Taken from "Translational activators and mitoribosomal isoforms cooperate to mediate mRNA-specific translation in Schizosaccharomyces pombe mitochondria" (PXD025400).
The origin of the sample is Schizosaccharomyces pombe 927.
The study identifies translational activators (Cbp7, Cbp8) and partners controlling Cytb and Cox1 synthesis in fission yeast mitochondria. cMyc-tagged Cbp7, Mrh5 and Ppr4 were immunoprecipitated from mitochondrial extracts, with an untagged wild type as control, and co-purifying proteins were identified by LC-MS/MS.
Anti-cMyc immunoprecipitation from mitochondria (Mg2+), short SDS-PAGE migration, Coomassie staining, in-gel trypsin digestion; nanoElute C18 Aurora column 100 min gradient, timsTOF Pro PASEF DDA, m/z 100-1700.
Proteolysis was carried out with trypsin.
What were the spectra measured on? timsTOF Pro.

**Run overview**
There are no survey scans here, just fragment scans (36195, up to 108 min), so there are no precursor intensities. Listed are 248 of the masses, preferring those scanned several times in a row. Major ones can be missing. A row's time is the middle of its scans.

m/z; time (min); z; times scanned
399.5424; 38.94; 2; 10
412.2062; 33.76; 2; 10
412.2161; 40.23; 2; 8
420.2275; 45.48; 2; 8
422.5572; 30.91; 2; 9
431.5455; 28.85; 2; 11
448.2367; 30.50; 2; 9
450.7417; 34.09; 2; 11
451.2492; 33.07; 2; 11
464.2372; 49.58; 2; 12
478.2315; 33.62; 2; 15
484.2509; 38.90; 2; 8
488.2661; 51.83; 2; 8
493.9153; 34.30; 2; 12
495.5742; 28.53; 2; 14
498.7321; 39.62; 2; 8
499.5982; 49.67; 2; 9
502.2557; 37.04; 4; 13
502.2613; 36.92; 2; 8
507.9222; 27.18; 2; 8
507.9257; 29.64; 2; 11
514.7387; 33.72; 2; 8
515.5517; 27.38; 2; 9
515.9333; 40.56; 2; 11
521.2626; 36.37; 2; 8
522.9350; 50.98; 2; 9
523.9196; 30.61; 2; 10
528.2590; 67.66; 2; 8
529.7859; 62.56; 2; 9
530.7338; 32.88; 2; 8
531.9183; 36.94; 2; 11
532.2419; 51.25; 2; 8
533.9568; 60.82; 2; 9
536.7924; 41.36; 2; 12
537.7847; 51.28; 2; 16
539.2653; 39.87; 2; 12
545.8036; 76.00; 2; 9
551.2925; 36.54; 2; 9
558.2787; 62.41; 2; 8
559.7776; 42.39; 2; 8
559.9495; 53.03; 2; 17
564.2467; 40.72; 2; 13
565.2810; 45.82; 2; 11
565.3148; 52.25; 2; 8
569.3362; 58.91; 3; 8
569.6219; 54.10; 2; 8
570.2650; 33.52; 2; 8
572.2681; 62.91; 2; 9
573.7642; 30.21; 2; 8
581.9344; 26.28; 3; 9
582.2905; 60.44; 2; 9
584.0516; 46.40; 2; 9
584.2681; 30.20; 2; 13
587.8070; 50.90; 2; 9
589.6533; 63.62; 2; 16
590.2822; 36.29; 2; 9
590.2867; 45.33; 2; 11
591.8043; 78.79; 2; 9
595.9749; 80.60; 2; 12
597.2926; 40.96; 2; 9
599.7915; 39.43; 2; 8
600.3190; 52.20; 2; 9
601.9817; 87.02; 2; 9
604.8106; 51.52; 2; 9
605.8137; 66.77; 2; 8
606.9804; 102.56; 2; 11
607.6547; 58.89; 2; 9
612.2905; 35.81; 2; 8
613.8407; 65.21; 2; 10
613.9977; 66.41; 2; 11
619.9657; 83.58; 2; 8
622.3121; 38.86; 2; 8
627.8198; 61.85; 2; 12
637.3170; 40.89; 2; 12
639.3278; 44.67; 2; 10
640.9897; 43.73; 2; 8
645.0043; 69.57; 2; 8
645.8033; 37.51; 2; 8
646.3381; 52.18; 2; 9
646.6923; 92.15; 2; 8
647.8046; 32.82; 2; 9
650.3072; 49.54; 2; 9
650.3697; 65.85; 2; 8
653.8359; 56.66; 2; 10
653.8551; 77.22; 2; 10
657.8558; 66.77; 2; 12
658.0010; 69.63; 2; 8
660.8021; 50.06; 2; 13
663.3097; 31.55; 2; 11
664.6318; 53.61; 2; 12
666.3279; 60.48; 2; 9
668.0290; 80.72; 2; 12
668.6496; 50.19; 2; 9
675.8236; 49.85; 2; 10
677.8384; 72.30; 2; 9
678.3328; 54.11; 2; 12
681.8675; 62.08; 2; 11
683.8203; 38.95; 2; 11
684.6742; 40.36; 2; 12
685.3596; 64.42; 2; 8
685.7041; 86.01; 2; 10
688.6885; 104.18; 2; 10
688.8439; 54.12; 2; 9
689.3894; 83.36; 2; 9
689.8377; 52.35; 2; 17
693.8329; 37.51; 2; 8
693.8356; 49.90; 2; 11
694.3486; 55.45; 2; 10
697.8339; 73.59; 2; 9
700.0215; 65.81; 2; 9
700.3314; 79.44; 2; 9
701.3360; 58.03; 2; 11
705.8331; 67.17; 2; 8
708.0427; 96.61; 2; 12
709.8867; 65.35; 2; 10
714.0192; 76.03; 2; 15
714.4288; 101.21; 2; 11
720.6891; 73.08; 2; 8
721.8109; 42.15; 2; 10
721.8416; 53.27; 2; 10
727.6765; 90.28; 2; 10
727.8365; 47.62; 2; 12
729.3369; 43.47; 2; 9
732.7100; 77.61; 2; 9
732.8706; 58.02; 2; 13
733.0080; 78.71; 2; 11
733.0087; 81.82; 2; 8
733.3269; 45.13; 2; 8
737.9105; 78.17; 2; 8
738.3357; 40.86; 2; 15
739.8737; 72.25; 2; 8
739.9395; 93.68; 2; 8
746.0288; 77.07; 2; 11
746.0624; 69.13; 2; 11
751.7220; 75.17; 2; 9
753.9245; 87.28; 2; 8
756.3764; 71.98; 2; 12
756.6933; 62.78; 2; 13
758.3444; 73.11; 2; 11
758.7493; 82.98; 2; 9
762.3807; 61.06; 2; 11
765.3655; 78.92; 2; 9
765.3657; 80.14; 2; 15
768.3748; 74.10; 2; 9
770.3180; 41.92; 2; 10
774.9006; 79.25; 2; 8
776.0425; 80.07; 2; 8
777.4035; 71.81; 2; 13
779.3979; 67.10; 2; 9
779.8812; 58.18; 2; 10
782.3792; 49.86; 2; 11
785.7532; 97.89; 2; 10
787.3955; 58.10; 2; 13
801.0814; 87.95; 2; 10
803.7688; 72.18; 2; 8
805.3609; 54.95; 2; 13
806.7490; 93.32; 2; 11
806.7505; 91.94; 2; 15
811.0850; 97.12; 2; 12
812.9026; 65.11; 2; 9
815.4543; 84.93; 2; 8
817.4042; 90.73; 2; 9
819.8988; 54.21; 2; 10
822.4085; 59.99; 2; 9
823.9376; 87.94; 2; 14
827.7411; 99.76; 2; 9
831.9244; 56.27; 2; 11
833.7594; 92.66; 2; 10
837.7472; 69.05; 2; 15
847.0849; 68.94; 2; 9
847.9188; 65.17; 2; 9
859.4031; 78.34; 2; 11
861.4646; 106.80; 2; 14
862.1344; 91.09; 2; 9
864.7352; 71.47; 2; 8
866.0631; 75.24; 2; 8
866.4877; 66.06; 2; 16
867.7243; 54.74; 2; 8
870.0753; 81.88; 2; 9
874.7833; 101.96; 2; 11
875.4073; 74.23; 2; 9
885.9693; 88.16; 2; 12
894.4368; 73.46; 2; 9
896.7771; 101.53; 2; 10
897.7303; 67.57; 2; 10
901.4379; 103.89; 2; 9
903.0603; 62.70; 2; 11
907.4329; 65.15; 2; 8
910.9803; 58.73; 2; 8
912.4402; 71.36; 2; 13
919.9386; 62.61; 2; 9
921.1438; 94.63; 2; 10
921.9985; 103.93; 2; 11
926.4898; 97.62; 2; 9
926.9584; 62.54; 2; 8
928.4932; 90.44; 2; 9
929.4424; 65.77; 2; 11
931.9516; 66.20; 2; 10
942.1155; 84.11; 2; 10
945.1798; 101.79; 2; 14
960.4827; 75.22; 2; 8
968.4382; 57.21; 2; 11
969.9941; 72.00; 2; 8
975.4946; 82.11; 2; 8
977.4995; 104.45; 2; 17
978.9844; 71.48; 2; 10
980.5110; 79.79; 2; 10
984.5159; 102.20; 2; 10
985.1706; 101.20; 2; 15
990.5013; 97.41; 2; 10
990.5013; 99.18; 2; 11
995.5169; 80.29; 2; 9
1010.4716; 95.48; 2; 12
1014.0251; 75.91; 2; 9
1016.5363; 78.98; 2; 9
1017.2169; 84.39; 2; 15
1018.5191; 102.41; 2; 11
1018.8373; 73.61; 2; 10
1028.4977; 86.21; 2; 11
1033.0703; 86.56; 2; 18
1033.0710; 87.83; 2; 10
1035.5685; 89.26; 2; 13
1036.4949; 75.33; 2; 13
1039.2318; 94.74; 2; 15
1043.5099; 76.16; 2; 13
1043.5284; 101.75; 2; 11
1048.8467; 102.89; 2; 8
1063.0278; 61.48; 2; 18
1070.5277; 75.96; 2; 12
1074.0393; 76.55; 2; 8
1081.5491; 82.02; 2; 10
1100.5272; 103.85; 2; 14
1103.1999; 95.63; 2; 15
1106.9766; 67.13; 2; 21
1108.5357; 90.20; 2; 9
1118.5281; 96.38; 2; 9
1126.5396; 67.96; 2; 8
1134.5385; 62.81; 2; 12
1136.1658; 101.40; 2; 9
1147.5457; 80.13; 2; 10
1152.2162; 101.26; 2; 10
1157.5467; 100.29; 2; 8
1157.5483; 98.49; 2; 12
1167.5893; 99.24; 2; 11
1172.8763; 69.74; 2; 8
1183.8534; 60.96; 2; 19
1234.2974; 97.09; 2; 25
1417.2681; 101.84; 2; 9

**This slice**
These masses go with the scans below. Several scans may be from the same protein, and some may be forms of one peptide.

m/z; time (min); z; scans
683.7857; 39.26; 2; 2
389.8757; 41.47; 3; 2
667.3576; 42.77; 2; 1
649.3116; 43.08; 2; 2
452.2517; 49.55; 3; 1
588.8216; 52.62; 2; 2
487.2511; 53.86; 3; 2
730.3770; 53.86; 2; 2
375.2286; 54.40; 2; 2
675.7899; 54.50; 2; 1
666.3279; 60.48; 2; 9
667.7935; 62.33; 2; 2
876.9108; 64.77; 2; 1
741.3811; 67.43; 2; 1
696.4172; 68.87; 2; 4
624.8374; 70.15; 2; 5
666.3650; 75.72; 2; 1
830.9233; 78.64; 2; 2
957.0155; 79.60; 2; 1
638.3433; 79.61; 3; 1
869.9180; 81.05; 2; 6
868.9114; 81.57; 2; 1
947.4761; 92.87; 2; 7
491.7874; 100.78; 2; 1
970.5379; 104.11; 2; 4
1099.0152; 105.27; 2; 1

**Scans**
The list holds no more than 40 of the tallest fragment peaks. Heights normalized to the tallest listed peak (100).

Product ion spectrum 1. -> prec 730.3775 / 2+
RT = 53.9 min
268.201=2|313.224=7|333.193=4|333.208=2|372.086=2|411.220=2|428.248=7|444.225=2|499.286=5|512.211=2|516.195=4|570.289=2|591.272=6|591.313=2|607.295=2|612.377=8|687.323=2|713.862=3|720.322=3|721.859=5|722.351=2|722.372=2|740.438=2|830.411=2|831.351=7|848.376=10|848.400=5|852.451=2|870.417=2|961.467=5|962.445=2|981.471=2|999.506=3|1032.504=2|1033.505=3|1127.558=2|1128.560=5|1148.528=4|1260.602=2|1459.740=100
Potential peptides:
  KAIDAIQEEEWK - 0.99
Fragment matches: 313.22 b3; 333.19 y2; 411.22 b4-NH3; 428.25 b4; 444.23 y3-H2O; 499.29 b5; 516.20 int QEEE; 591.27 y4; 612.38 b6; 720.32 y5; 721.86 prec-NH3^2; 740.44 b7; 831.35 y6-NH3; 848.38 y6; 852.45 b8-NH3; 961.47 y7; 981.47 b9-NH3; 1032.50 y8; 1127.56 b10; 1260.60 y10; 1459.74 prec

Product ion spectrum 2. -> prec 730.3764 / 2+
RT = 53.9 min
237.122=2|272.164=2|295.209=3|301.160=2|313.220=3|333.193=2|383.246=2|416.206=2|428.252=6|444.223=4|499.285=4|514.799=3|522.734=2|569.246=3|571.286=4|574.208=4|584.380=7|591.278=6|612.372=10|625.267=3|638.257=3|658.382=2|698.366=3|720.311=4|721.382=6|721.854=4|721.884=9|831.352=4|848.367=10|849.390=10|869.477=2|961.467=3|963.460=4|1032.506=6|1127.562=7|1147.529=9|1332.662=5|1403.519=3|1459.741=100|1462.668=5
Same precursor as scan 1 and at about the same time. Shared peaks include that scan's b6, b10, y2, y4, y5, y6, y7 and y8.
Potential peptides:
  KAIDAIQEEEWK - 0.99
Fragment matches: 295.21 b3-H2O; 313.22 b3; 333.19 y2; 428.25 b4; 444.22 y3-H2O; 499.29 b5; 584.38 a6; 591.28 y4; 612.37 b6; 720.31 y5; 721.38 prec-H2O^2; 721.85 prec-NH3^2; 721.88 prec-H2O^2 13C; 831.35 y6-NH3; 848.37 y6; 869.48 b8; 961.47 y7; 1032.51 y8; 1127.56 b10; 1147.53 y9; 1459.74 prec

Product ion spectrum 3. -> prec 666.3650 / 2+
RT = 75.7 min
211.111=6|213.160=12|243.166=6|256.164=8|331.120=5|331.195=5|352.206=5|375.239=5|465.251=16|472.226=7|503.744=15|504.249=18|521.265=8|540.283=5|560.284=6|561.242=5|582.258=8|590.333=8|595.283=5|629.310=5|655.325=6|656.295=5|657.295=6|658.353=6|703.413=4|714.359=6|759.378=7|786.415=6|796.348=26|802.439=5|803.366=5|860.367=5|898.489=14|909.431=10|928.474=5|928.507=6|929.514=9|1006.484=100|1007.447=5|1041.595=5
Potential peptides:
  VLIPIDSNEFGK - 0.90
Fragment matches: 213.16 b2; 503.74 y9^2; 504.25 y9^2 13C; 560.28 y10^2; 796.35 y7; 909.43 y8; 1006.48 y9

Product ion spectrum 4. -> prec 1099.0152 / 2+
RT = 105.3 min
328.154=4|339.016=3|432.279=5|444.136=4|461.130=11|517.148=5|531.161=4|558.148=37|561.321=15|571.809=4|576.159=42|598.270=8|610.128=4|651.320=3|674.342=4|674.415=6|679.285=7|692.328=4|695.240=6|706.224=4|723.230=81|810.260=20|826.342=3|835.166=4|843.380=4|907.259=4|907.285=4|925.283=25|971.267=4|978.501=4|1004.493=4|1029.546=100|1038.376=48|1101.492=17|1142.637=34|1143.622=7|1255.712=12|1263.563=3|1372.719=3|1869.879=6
Potential peptides:
  C(+57.02)SETDFSDILPEEIEATLK - 0.90
Fragment matches: 432.28 y4; 561.32 y5; 571.81 y10^2; 598.27 int PEEIE; 674.42 y6; 1029.55 y9; 1142.64 y10; 1255.71 y11

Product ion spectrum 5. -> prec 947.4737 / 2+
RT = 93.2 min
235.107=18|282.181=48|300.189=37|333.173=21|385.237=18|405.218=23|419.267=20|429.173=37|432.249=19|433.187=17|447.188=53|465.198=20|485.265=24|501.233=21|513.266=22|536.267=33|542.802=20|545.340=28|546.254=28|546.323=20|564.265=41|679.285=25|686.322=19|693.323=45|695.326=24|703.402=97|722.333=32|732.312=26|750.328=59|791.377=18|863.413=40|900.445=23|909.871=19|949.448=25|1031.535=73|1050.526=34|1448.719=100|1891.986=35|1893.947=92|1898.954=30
Potential peptides:
  FESTVDALDNVSALVEGK - 0.98
Fragment matches: 333.17 y3; 432.25 y4; 447.19 b4-H2O; 465.20 b4; 536.27 a5; 545.34 y5; 546.25 b5-H2O; 564.27 b5; 679.29 b6; 703.40 y7; 722.33 a7; 732.31 b7-H2O; 750.33 b7; 863.41 b8; 1031.54 y10; 1893.95 prec

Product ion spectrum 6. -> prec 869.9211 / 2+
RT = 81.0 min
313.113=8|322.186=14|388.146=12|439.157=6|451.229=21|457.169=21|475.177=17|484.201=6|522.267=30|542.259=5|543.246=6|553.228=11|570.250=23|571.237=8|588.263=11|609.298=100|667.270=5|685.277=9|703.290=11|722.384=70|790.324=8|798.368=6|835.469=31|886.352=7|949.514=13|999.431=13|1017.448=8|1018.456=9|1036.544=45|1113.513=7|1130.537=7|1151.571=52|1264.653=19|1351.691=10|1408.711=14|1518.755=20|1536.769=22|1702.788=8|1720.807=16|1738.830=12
Potential peptides:
  DSQGSLDSNLLSAEFR - 0.99
Fragment matches: 313.11 b3-H2O; 322.19 y2; 388.15 b4; 451.23 y3; 457.17 b5-H2O; 475.18 b5; 522.27 y4; 570.25 b6-H2O; 571.24 b6-NH3; 588.26 b6; 609.30 y5; 685.28 b7-H2O; 703.29 b7; 722.38 y6; 790.32 b8; 835.47 y7; 886.35 b9-H2O; 949.51 y8; 999.43 b10-H2O; 1017.45 b10; 1018.46 b10 13C; 1036.54 y9; 1113.51 b11-NH3; 1130.54 b11; 1151.57 y10; 1264.65 y11; 1351.69 y12; 1408.71 y13; 1518.76 y14-H2O; 1536.77 y14; 1738.83 prec

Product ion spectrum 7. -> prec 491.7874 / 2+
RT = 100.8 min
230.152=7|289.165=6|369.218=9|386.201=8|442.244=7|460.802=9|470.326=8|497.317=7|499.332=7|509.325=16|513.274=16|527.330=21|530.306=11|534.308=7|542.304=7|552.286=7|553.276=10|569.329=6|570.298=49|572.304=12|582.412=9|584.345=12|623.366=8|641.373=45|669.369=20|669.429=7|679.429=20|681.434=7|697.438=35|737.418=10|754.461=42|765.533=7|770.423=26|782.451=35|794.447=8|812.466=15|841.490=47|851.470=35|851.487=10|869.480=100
Potential peptides:
  IDINAAIPR - 0.90
Fragment matches: 369.22 y7-NH3^2; 527.33 y5; 641.37 y6; 737.42 y7-NH3; 754.46 y7; 851.47 y8-H2O; 869.48 y8

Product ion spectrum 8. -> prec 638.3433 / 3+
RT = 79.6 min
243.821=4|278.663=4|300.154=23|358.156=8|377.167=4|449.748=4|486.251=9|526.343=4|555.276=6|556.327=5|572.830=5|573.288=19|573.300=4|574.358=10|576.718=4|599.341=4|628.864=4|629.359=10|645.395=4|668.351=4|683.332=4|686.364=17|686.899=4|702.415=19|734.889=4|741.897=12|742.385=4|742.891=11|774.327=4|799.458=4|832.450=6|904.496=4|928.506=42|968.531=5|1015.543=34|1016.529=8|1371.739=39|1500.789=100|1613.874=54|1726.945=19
Potential peptides:
  DALIEDLKSPEGASNLLK - 0.99
Fragment matches: 300.15 b3; 449.75 b8^2; 574.36 y5; 628.86 y12^2; 645.40 y6; 686.36 y13^2; 702.42 y7; 741.90 y14-H2O^2; 742.39 y14-NH3^2; 928.51 y9; 1015.54 y10; 1371.74 y13; 1500.79 y14; 1613.87 y15; 1726.95 y16

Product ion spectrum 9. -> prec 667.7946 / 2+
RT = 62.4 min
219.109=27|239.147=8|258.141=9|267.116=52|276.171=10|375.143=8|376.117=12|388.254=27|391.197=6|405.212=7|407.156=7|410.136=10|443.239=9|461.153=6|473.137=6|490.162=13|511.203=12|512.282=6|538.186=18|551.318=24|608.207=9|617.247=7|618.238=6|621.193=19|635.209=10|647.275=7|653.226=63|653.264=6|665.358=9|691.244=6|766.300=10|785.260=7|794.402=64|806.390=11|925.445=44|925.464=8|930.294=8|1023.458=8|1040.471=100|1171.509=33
Potential peptides:
  YMDMENYIQK - 0.99
Fragment matches: 258.14 y2-NH3; 267.12 a2; 376.12 int DME; 388.25 y3; 391.20 int NYI; 405.21 int YIQ; 407.16 int ENY; 410.14 b3; 490.16 int DMEN; 551.32 y4; 665.36 y5; 794.40 y6; 925.45 y7; 930.29 b7-NH3; 1040.47 y8; 1171.51 y9

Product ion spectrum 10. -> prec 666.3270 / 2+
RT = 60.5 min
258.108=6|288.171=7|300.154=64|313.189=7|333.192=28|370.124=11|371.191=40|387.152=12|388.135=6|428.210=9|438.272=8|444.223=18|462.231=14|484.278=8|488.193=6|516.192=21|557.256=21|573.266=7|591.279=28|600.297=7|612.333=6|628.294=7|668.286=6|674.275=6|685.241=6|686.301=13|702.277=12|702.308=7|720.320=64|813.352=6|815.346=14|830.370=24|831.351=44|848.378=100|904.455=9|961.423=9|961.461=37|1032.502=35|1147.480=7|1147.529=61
Compared with scan 2, this peptide measures about 128.10 Da lighter. The peaks in common include that scan's y2, y4, y5, y6, y7, y8 and y9. Moved by the same mass: scan 2's b4 to 300.15 (b3 here), b5 to 371.19 (b4 here), b6 to 484.28 (b5 here).
Potential peptides:
  AIDAIQEEEWK - 0.99
Fragment matches: 258.11 int QE; 300.15 b3; 313.19 int AIQ; 333.19 y2; 370.12 int EEE-H2O; 371.19 b4; 387.15 int QEE; 388.14 int EEE; 444.22 y3-H2O; 462.23 y3; 484.28 b5; 516.19 int QEEE; 573.27 y4-H2O; 591.28 y4; 612.33 b6; 702.31 y5-H2O; 720.32 y5; 830.37 y6-H2O; 831.35 y6-NH3; 848.38 y6; 961.46 y7; 1032.50 y8; 1147.53 y9

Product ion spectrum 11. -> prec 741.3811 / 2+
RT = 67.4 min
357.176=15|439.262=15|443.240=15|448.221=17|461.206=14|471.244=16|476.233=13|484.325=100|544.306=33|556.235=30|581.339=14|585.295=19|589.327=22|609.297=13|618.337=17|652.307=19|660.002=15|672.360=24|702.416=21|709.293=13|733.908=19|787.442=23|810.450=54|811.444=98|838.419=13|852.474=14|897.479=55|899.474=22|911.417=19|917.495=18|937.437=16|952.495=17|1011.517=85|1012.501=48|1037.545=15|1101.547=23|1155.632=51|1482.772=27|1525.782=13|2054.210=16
Potential peptides:
  LDIENSPNDPLVR - 0.90
Fragment matches: 357.18 int IEN; 471.24 b4; 484.33 y4; 581.34 y5-H2O; 585.30 b5; 810.45 y7; 897.48 y8; 1011.52 y9

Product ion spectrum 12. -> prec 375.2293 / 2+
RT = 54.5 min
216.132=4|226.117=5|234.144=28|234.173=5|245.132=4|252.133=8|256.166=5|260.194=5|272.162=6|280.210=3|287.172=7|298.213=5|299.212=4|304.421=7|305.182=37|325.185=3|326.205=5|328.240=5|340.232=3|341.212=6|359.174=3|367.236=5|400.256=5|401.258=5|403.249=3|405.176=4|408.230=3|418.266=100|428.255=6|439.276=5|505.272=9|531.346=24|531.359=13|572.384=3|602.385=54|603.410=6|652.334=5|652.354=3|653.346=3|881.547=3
Potential peptides:
  FAILASK - 0.99
Fragment matches: 216.13 y2-H2O; 234.14 y2; 272.16 int LAS; 287.17 y3-H2O; 298.21 int AIL; 305.18 y3; 400.26 y4-H2O; 418.27 y4; 531.35 y5; 602.39 y6

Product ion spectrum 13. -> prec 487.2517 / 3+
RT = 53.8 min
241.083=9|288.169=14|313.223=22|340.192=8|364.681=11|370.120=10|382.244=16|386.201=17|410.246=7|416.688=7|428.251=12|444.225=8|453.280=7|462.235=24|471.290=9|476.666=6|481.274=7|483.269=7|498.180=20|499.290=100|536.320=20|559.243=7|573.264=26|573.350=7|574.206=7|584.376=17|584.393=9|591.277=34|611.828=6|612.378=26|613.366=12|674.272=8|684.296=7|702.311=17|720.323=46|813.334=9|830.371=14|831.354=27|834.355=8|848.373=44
The same neutral mass as scan 2, at another charge and at about the same time. Shared peaks include that scan's b3, b4, b5, b6, y4, y5 and y6.
Potential peptides:
  KAIDAIQEEEWK - 0.99
Fragment matches: 313.22 b3; 410.25 b4-H2O; 428.25 b4; 444.23 y3-H2O; 462.24 y3; 471.29 a5; 481.27 b5-H2O; 499.29 b5; 573.26 y4-H2O; 584.38 a6; 591.28 y4; 612.38 b6; 702.31 y5-H2O; 720.32 y5; 830.37 y6-H2O; 831.35 y6-NH3; 848.37 y6

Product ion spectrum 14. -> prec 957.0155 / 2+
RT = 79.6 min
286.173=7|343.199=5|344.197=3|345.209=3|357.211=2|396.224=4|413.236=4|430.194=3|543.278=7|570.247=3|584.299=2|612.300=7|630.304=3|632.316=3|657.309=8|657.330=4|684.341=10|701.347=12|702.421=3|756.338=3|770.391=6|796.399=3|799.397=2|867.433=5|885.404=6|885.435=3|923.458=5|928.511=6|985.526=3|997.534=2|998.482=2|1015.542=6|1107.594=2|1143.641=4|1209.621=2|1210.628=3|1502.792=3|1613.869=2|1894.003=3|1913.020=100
Same neutral mass as scan 8, at another charge and at about the same time. Recurring here: scan 8's y7, y9, y10 and y15.
Potential peptides:
  DALIEDLKSPEGASNLLK - 0.90
Fragment matches: 413.24 b4; 657.31 b6; 702.42 y7; 770.39 b7; 928.51 y9; 985.53 b9; 997.53 y10-H2O; 1015.54 y10; 1143.64 y11; 1613.87 y15; 1913.02 prec

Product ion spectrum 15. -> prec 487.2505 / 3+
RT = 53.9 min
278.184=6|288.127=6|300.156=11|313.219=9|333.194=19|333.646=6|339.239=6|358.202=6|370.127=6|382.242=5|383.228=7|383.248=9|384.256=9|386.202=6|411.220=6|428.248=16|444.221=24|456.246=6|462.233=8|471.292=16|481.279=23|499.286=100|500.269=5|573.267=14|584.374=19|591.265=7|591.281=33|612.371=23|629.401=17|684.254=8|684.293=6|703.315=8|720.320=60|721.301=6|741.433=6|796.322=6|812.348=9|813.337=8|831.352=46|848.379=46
Same precursor as scan 13 and at about the same time. Shared peaks include that scan's b3, b4, b5, b6, y3, y4, y5 and y6.
Potential peptides:
  KAIDAIQEEEWK - 0.99
Fragment matches: 300.16 int AID; 313.22 b3; 333.19 y2; 411.22 b4-NH3; 428.25 b4; 444.22 y3-H2O; 462.23 y3; 471.29 a5; 481.28 b5-H2O; 499.29 b5; 573.27 y4-H2O; 584.37 a6; 591.28 y4; 612.37 b6; 720.32 y5; 831.35 y6-NH3; 848.38 y6

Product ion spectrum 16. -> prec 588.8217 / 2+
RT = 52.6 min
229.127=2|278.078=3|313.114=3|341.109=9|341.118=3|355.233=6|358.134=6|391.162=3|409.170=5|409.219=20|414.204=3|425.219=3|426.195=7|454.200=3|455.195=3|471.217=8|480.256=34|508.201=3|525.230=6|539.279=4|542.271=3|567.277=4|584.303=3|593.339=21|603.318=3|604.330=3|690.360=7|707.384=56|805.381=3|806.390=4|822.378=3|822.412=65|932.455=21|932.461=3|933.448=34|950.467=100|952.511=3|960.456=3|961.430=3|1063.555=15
Potential peptides:
  IIQDNLAYAR - 0.99
Fragment matches: 229.13 y2-NH3; 355.23 b3; 358.13 int QDN; 409.22 y3; 471.22 int IQDN; 480.26 y4; 567.28 b5-NH3; 584.30 b5; 593.34 y5; 690.36 y6-NH3; 707.38 y6; 805.38 y7-NH3; 822.41 y7; 932.46 y8-H2O; 933.45 y8-NH3; 950.47 y8; 1063.56 y9

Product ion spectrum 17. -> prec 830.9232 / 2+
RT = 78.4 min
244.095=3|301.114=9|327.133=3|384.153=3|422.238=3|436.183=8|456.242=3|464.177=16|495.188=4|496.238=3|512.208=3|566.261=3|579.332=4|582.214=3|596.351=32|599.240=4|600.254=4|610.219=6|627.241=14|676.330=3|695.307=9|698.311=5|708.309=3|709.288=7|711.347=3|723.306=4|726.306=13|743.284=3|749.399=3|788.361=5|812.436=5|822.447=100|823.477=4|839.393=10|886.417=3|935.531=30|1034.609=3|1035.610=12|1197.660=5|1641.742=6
Potential peptides:
  DQGYYVLPEPPLNR - 0.99
Fragment matches: 244.10 b2; 301.11 b3; 327.13 int YY; 384.15 int GYY; 422.24 int PPLN; 436.18 a4; 464.18 b4; 596.35 y5; 610.22 b5-NH3; 627.24 b5; 698.31 a6; 709.29 b6-NH3; 726.31 b6; 822.45 y7; 839.39 b7; 935.53 y8; 1197.66 y10

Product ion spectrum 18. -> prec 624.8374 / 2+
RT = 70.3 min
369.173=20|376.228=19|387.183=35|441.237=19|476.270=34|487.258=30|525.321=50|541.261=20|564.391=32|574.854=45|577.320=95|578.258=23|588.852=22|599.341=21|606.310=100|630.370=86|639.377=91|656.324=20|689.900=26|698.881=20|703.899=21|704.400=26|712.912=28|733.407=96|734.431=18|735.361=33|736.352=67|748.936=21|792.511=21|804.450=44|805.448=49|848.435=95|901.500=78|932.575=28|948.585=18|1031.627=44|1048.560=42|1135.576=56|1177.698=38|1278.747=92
Potential peptides:
  LSSLLEGLSDSK - 0.90
Fragment matches: 606.31 y6; 735.36 y7; 848.44 y8; 1048.56 y10; 1135.58 y11

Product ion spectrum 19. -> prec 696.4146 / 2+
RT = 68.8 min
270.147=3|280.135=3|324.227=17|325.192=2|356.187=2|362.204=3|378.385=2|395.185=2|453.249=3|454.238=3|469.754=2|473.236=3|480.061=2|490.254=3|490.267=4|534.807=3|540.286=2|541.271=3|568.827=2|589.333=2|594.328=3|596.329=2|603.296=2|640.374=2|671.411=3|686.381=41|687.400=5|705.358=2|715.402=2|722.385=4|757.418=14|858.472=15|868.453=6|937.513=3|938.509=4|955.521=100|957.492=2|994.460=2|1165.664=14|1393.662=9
Potential peptides:
  LLPLPTAPVQQSK - 0.99
Fragment matches: 270.15 int PTA; 324.23 b3; 362.20 y3; 453.25 int PVQQ; 469.75 y9-NH3^2; 473.24 y4-NH3; 490.27 y4; 534.81 y10^2; 589.33 y5; 594.33 int PTAPVQ; 686.38 y6; 687.40 prec-H2O^2; 757.42 y7; 858.47 y8; 937.51 y9-H2O; 938.51 y9-NH3; 955.52 y9; 1165.66 y11

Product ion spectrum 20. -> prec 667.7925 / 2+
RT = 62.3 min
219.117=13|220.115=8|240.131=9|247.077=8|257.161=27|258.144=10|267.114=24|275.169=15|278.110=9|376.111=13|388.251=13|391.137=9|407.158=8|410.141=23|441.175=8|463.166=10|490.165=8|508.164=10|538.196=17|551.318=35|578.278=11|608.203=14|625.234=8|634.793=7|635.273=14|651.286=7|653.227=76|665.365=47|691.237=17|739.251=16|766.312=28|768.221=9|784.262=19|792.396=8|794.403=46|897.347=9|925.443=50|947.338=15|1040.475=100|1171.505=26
The same precursor as scan 9 and at about the same time. The peaks in common include scan 9's b3, y3, y4, y5, y6, y7, y8 and y9.
Potential peptides:
  YMDMENYIQK - 0.99
Fragment matches: 247.08 int MD; 257.16 y2-H2O; 258.14 y2-NH3; 267.11 a2; 275.17 y2; 388.25 y3; 407.16 int ENY; 410.14 b3; 538.20 int MENY; 551.32 y4; 665.37 y5; 784.26 b6; 794.40 y6; 925.44 y7; 947.34 b7; 1040.48 y8; 1171.51 y9

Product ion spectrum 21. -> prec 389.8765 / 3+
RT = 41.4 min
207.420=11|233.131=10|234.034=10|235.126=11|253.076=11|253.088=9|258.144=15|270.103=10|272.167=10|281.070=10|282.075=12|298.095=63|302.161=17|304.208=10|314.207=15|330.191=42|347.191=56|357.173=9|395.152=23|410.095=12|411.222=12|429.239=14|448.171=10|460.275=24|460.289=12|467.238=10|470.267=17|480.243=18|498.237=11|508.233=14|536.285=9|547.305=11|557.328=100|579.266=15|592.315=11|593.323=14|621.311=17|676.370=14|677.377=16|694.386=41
Potential peptides:
  SLIC(+57.02)HPLAEK - 0.99
Fragment matches: 258.14 y2-H2O; 314.21 b3; 347.19 y3; 411.22 b7^2; 460.28 y4; 508.23 int IC(+57.02)HP; 557.33 y5; 676.37 y6-H2O; 694.39 y6

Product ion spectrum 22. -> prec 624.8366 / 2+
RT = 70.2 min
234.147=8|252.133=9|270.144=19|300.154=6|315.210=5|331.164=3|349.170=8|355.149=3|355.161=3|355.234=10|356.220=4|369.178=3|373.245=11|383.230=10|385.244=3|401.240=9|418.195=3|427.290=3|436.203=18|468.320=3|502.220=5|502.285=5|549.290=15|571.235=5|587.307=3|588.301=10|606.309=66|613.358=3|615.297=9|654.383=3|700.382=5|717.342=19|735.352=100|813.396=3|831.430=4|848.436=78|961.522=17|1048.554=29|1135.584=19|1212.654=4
The same precursor as scan 18 and at about the same time. Recurring here: scan 18's y6, y7, y8, y10 and y11.
Potential peptides:
  LSSLLEGLSDSK - 0.99
Fragment matches: 234.15 y2; 270.14 b3-H2O; 300.15 int LEG; 331.16 y3-H2O; 349.17 y3; 356.22 int LLE; 373.25 a4; 383.23 b4-H2O; 401.24 b4; 418.20 y4-H2O; 436.20 y4; 549.29 y5; 588.30 y6-H2O; 606.31 y6; 700.38 b7; 717.34 y7-H2O; 735.35 y7; 848.44 y8; 961.52 y9; 1048.55 y10; 1135.58 y11

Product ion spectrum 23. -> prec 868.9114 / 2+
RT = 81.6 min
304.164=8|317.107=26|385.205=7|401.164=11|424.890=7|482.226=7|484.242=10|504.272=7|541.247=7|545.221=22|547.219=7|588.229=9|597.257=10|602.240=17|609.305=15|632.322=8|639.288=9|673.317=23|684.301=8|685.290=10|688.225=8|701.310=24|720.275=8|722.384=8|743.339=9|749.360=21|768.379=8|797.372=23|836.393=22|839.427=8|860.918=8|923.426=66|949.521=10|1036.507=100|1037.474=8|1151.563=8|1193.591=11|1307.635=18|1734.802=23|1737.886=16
Potential peptides:
  NSDLDGVLSSMNSIER - 0.99
Fragment matches: 304.16 y2; 317.11 b3; 385.21 int LDGV; 401.16 int DLDG; 504.27 y4; 545.22 b5; 602.24 b6; 673.32 a7; 701.31 b7; 749.36 y6; 768.38 y14^2; 797.37 b8-NH3; 836.39 y7; 923.43 y8; 1036.51 y9; 1307.64 y12

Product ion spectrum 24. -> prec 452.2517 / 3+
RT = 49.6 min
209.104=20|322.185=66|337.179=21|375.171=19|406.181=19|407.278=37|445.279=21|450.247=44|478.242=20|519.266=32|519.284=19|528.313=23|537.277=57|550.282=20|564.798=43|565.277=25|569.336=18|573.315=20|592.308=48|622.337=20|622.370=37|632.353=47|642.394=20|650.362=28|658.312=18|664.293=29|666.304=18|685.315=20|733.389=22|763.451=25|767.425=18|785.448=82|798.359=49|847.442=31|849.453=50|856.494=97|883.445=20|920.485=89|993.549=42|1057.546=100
Potential peptides:
  LIAHAGSLM(+15.99)NLAK - 0.99
Fragment matches: 375.17 int LM(+15.99)N; 445.28 y4; 528.31 y5-CH4SO; 564.80 y11^2; 592.31 y5; 622.37 a7; 632.35 b7-H2O; 650.36 b7; 763.45 b8; 785.45 y8-CH4SO; 849.45 y8; 856.49 y9-CH4SO; 920.49 y9; 993.55 y10-CH4SO; 1057.55 y10

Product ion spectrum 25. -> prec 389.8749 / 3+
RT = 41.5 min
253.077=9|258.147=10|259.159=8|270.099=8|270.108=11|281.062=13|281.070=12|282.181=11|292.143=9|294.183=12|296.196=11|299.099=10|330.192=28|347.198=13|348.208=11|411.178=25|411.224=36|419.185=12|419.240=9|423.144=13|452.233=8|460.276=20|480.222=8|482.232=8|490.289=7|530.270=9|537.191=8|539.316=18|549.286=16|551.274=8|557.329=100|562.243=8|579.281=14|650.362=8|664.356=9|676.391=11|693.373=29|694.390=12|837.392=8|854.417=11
Same precursor as scan 21 and at about the same time. Shared peaks include scan 21's b7^2, y3, y4, y5 and y6.
Potential peptides:
  SLIC(+57.02)HPLAEK - 0.98
Fragment matches: 258.15 y2-H2O; 282.18 int PLA; 296.20 b3-H2O; 347.20 y3; 411.22 b7^2; 419.24 int HPLA; 460.28 y4; 539.32 y5-H2O; 557.33 y5; 676.39 y6-H2O; 694.39 y6; 837.39 y7-NH3; 854.42 y7

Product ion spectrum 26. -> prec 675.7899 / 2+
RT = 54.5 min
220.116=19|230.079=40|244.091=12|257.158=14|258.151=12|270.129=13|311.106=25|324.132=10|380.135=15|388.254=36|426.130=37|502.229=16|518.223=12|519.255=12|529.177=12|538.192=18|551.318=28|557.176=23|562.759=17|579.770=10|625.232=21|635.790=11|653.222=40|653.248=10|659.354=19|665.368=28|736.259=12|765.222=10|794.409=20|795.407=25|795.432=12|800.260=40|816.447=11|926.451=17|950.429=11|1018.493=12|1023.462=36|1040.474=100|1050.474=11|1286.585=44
Compared with scan 9, the neutral mass is about 15.99 Da heavier. The peaks in common include that scan's y3, y4, y5, y6 and y8. Moved by the same mass: scan 9's b3 to 426.13.
Potential peptides:
  YM(+15.99)DMENYIQK - 0.99
Fragment matches: 244.09 int EN; 311.11 b2; 388.25 y3; 426.13 b3; 519.26 int NYIQ; 529.18 a4; 551.32 y4; 557.18 b4; 665.37 y5; 736.26 b6-CH4SO; 794.41 y6; 800.26 b6; 1023.46 y8-NH3; 1040.47 y8

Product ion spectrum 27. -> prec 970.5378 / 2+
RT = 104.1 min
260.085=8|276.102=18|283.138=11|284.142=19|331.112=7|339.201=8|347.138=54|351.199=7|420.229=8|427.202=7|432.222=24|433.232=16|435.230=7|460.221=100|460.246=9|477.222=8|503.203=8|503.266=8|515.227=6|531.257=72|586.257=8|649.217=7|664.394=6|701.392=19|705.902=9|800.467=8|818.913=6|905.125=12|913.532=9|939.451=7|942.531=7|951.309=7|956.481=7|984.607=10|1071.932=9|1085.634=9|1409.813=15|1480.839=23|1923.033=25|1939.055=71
Potential peptides:
  M(+15.99)QAIAPNLTALVGELVGAR - 0.99
Fragment matches: 276.10 b2; 283.14 b3-CH4SO; 347.14 b3; 460.22 b4; 503.27 a5; 531.26 b5; 701.39 y7; 800.47 y8; 913.53 y9; 939.45 b9-NH3; 956.48 b9; 1085.63 y11; 1409.81 y14; 1480.84 y15

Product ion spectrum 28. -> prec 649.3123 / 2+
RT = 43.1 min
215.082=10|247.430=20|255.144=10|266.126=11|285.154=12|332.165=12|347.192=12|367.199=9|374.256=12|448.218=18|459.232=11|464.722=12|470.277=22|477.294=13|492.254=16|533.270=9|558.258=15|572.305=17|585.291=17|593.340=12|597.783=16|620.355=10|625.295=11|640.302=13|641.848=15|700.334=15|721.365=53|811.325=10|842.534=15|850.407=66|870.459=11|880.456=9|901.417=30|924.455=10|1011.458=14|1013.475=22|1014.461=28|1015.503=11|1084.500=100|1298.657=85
Potential peptides:
  NVAYEASQYPR - 0.90
Fragment matches: 255.14 y2-NH3; 285.15 b3; 448.22 b4; 640.30 prec-H2O^2; 721.37 y6; 850.41 y7; 1013.48 y8; 1084.50 y9

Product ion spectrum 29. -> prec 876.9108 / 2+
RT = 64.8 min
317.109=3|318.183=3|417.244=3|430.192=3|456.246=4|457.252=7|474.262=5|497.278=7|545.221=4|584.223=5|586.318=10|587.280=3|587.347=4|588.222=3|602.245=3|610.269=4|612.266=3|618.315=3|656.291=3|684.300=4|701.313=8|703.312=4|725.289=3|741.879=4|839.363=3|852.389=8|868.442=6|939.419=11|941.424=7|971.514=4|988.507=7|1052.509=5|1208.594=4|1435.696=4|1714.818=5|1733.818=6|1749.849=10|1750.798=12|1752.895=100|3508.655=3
Compared with scan 23, the neutral mass is about 16.00 Da heavier. Shared peaks include scan 23's b3, b5, b6 and b7. Shifted by that mass: that scan's y7 to 852.39, y8 to 939.42, y9 to 1052.51.
Potential peptides:
  NSDLDGVLSSM(+15.99)NSIER - 0.99
Fragment matches: 317.11 b3; 417.24 y3; 430.19 b4; 545.22 b5; 584.22 b6-H2O; 602.25 b6; 618.32 y5; 701.31 b7; 852.39 y7; 939.42 y8; 988.51 y9-CH4SO; 1052.51 y9; 1208.59 y11

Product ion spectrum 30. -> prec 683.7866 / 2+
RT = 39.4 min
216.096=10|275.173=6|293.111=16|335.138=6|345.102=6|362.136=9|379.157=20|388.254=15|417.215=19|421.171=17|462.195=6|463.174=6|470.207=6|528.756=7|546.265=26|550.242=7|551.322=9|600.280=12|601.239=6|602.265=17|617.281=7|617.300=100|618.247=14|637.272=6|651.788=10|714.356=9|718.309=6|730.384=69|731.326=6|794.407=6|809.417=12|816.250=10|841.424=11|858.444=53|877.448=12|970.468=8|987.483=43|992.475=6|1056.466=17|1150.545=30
Compared with scan 26, the neutral mass is about 15.99 Da heavier. The peaks in common include that scan's y3, y4 and y6. Moved by the same mass: scan 26's b6 to 816.25, y8 to 1056.47.
Potential peptides:
  YM(+15.99)DM(+15.99)ENYIQK - 0.90
Fragment matches: 275.17 y2; 362.14 b3-CH4SO; 388.25 y3; 551.32 y4; 602.27 y9^2; 651.79 prec-CH4SO^2; 794.41 y6; 816.25 b6; 877.45 y7-CH4SO; 992.48 y8-CH4SO; 1056.47 y8

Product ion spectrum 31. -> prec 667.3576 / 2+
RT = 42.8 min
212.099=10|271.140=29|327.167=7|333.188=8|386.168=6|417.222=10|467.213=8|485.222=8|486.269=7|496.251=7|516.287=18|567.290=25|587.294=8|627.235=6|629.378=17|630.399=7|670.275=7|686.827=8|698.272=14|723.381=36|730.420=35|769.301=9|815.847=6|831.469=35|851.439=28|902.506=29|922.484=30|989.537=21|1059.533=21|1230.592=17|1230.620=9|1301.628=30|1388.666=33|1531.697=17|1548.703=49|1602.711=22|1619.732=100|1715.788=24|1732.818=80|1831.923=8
Potential peptides:
  VGSTSATTLVQNR - 0.99
Fragment matches: 327.17 b4-H2O; 417.22 y3; 486.27 y9-H2O^2; 516.29 y4; 629.38 y5; 730.42 y6; 831.47 y7; 902.51 y8; 989.54 y9

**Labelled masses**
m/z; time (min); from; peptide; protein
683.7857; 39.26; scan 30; YM(+15.99)DM(+15.99)ENYIQK; mic19
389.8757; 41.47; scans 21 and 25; SLIC(+57.02)HPLAEK; mic19
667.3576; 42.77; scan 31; VGSTSATTLVQNR; psd3
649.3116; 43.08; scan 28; NVAYEASQYPR; omh5
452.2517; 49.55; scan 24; LIAHAGSLM(+15.99)NLAK; nop58
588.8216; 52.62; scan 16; IIQDNLAYAR; nop58
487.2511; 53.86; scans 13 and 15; KAIDAIQEEEWK; mic19
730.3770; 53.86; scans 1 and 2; KAIDAIQEEEWK; mic19
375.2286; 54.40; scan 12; FAILASK; mic19
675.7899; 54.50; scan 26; YM(+15.99)DMENYIQK; mic19
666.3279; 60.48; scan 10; AIDAIQEEEWK; mic19
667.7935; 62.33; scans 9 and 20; YMDMENYIQK; mic19
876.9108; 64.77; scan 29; NSDLDGVLSSM(+15.99)NSIER; omh5
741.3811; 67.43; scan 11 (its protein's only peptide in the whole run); LDIENSPNDPLVR; pmp31 (rests on one peptide)
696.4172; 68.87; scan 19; LLPLPTAPVQQSK; nop58
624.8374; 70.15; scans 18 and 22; LSSLLEGLSDSK; nop58
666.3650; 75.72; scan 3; VLIPIDSNEFGK; psd3
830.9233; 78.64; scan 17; DQGYYVLPEPPLNR; omh5
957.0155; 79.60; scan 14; DALIEDLKSPEGASNLLK; nop58
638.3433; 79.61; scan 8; DALIEDLKSPEGASNLLK; nop58
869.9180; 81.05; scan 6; DSQGSLDSNLLSAEFR; mic19
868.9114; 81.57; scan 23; NSDLDGVLSSMNSIER; omh5
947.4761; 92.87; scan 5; FESTVDALDNVSALVEGK; nop58
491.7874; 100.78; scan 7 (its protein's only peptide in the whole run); IDINAAIPR; ppk18 (rests on one peptide)
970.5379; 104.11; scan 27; M(+15.99)QAIAPNLTALVGELVGAR; nop58
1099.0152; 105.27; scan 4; C(+57.02)SETDFSDILPEEIEATLK; nop58

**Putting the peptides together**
- Scans 1, 2, 6, 9, 10, 12, 13, 15, 20, 21, 25, 26 and 30: 6 peptides of MICOS complex subunit mic19 (mic19, P87150). These scans cover residues 37-46, 61-72, 80-95 and 137-153 of its 162 residues.
- Scans 3 and 31: 2 peptides of Phosphatidylserine decarboxylase proenzyme 3 (psd3, O14111). These scans cover residues 645-657 and 863-874 of its 967 residues.
- Scans 4, 5, 8, 14, 16, 18, 19, 22, 24 and 27: 8 peptides of Nucleolar protein 58 (nop58, Q9P7S7). These scans cover residues 25-42, 49-66, 71-82, 198-207, 218-236, 280-311 and 406-418 of its 508 residues.
- Scans 17, 23, 28 and 29: 3 peptides of O-glycoside alpha-1,2-mannosyltransferase homolog 5 (omh5, Q96WW1). These scans cover residues 73-83, 94-109 and 289-302 of its 421 residues.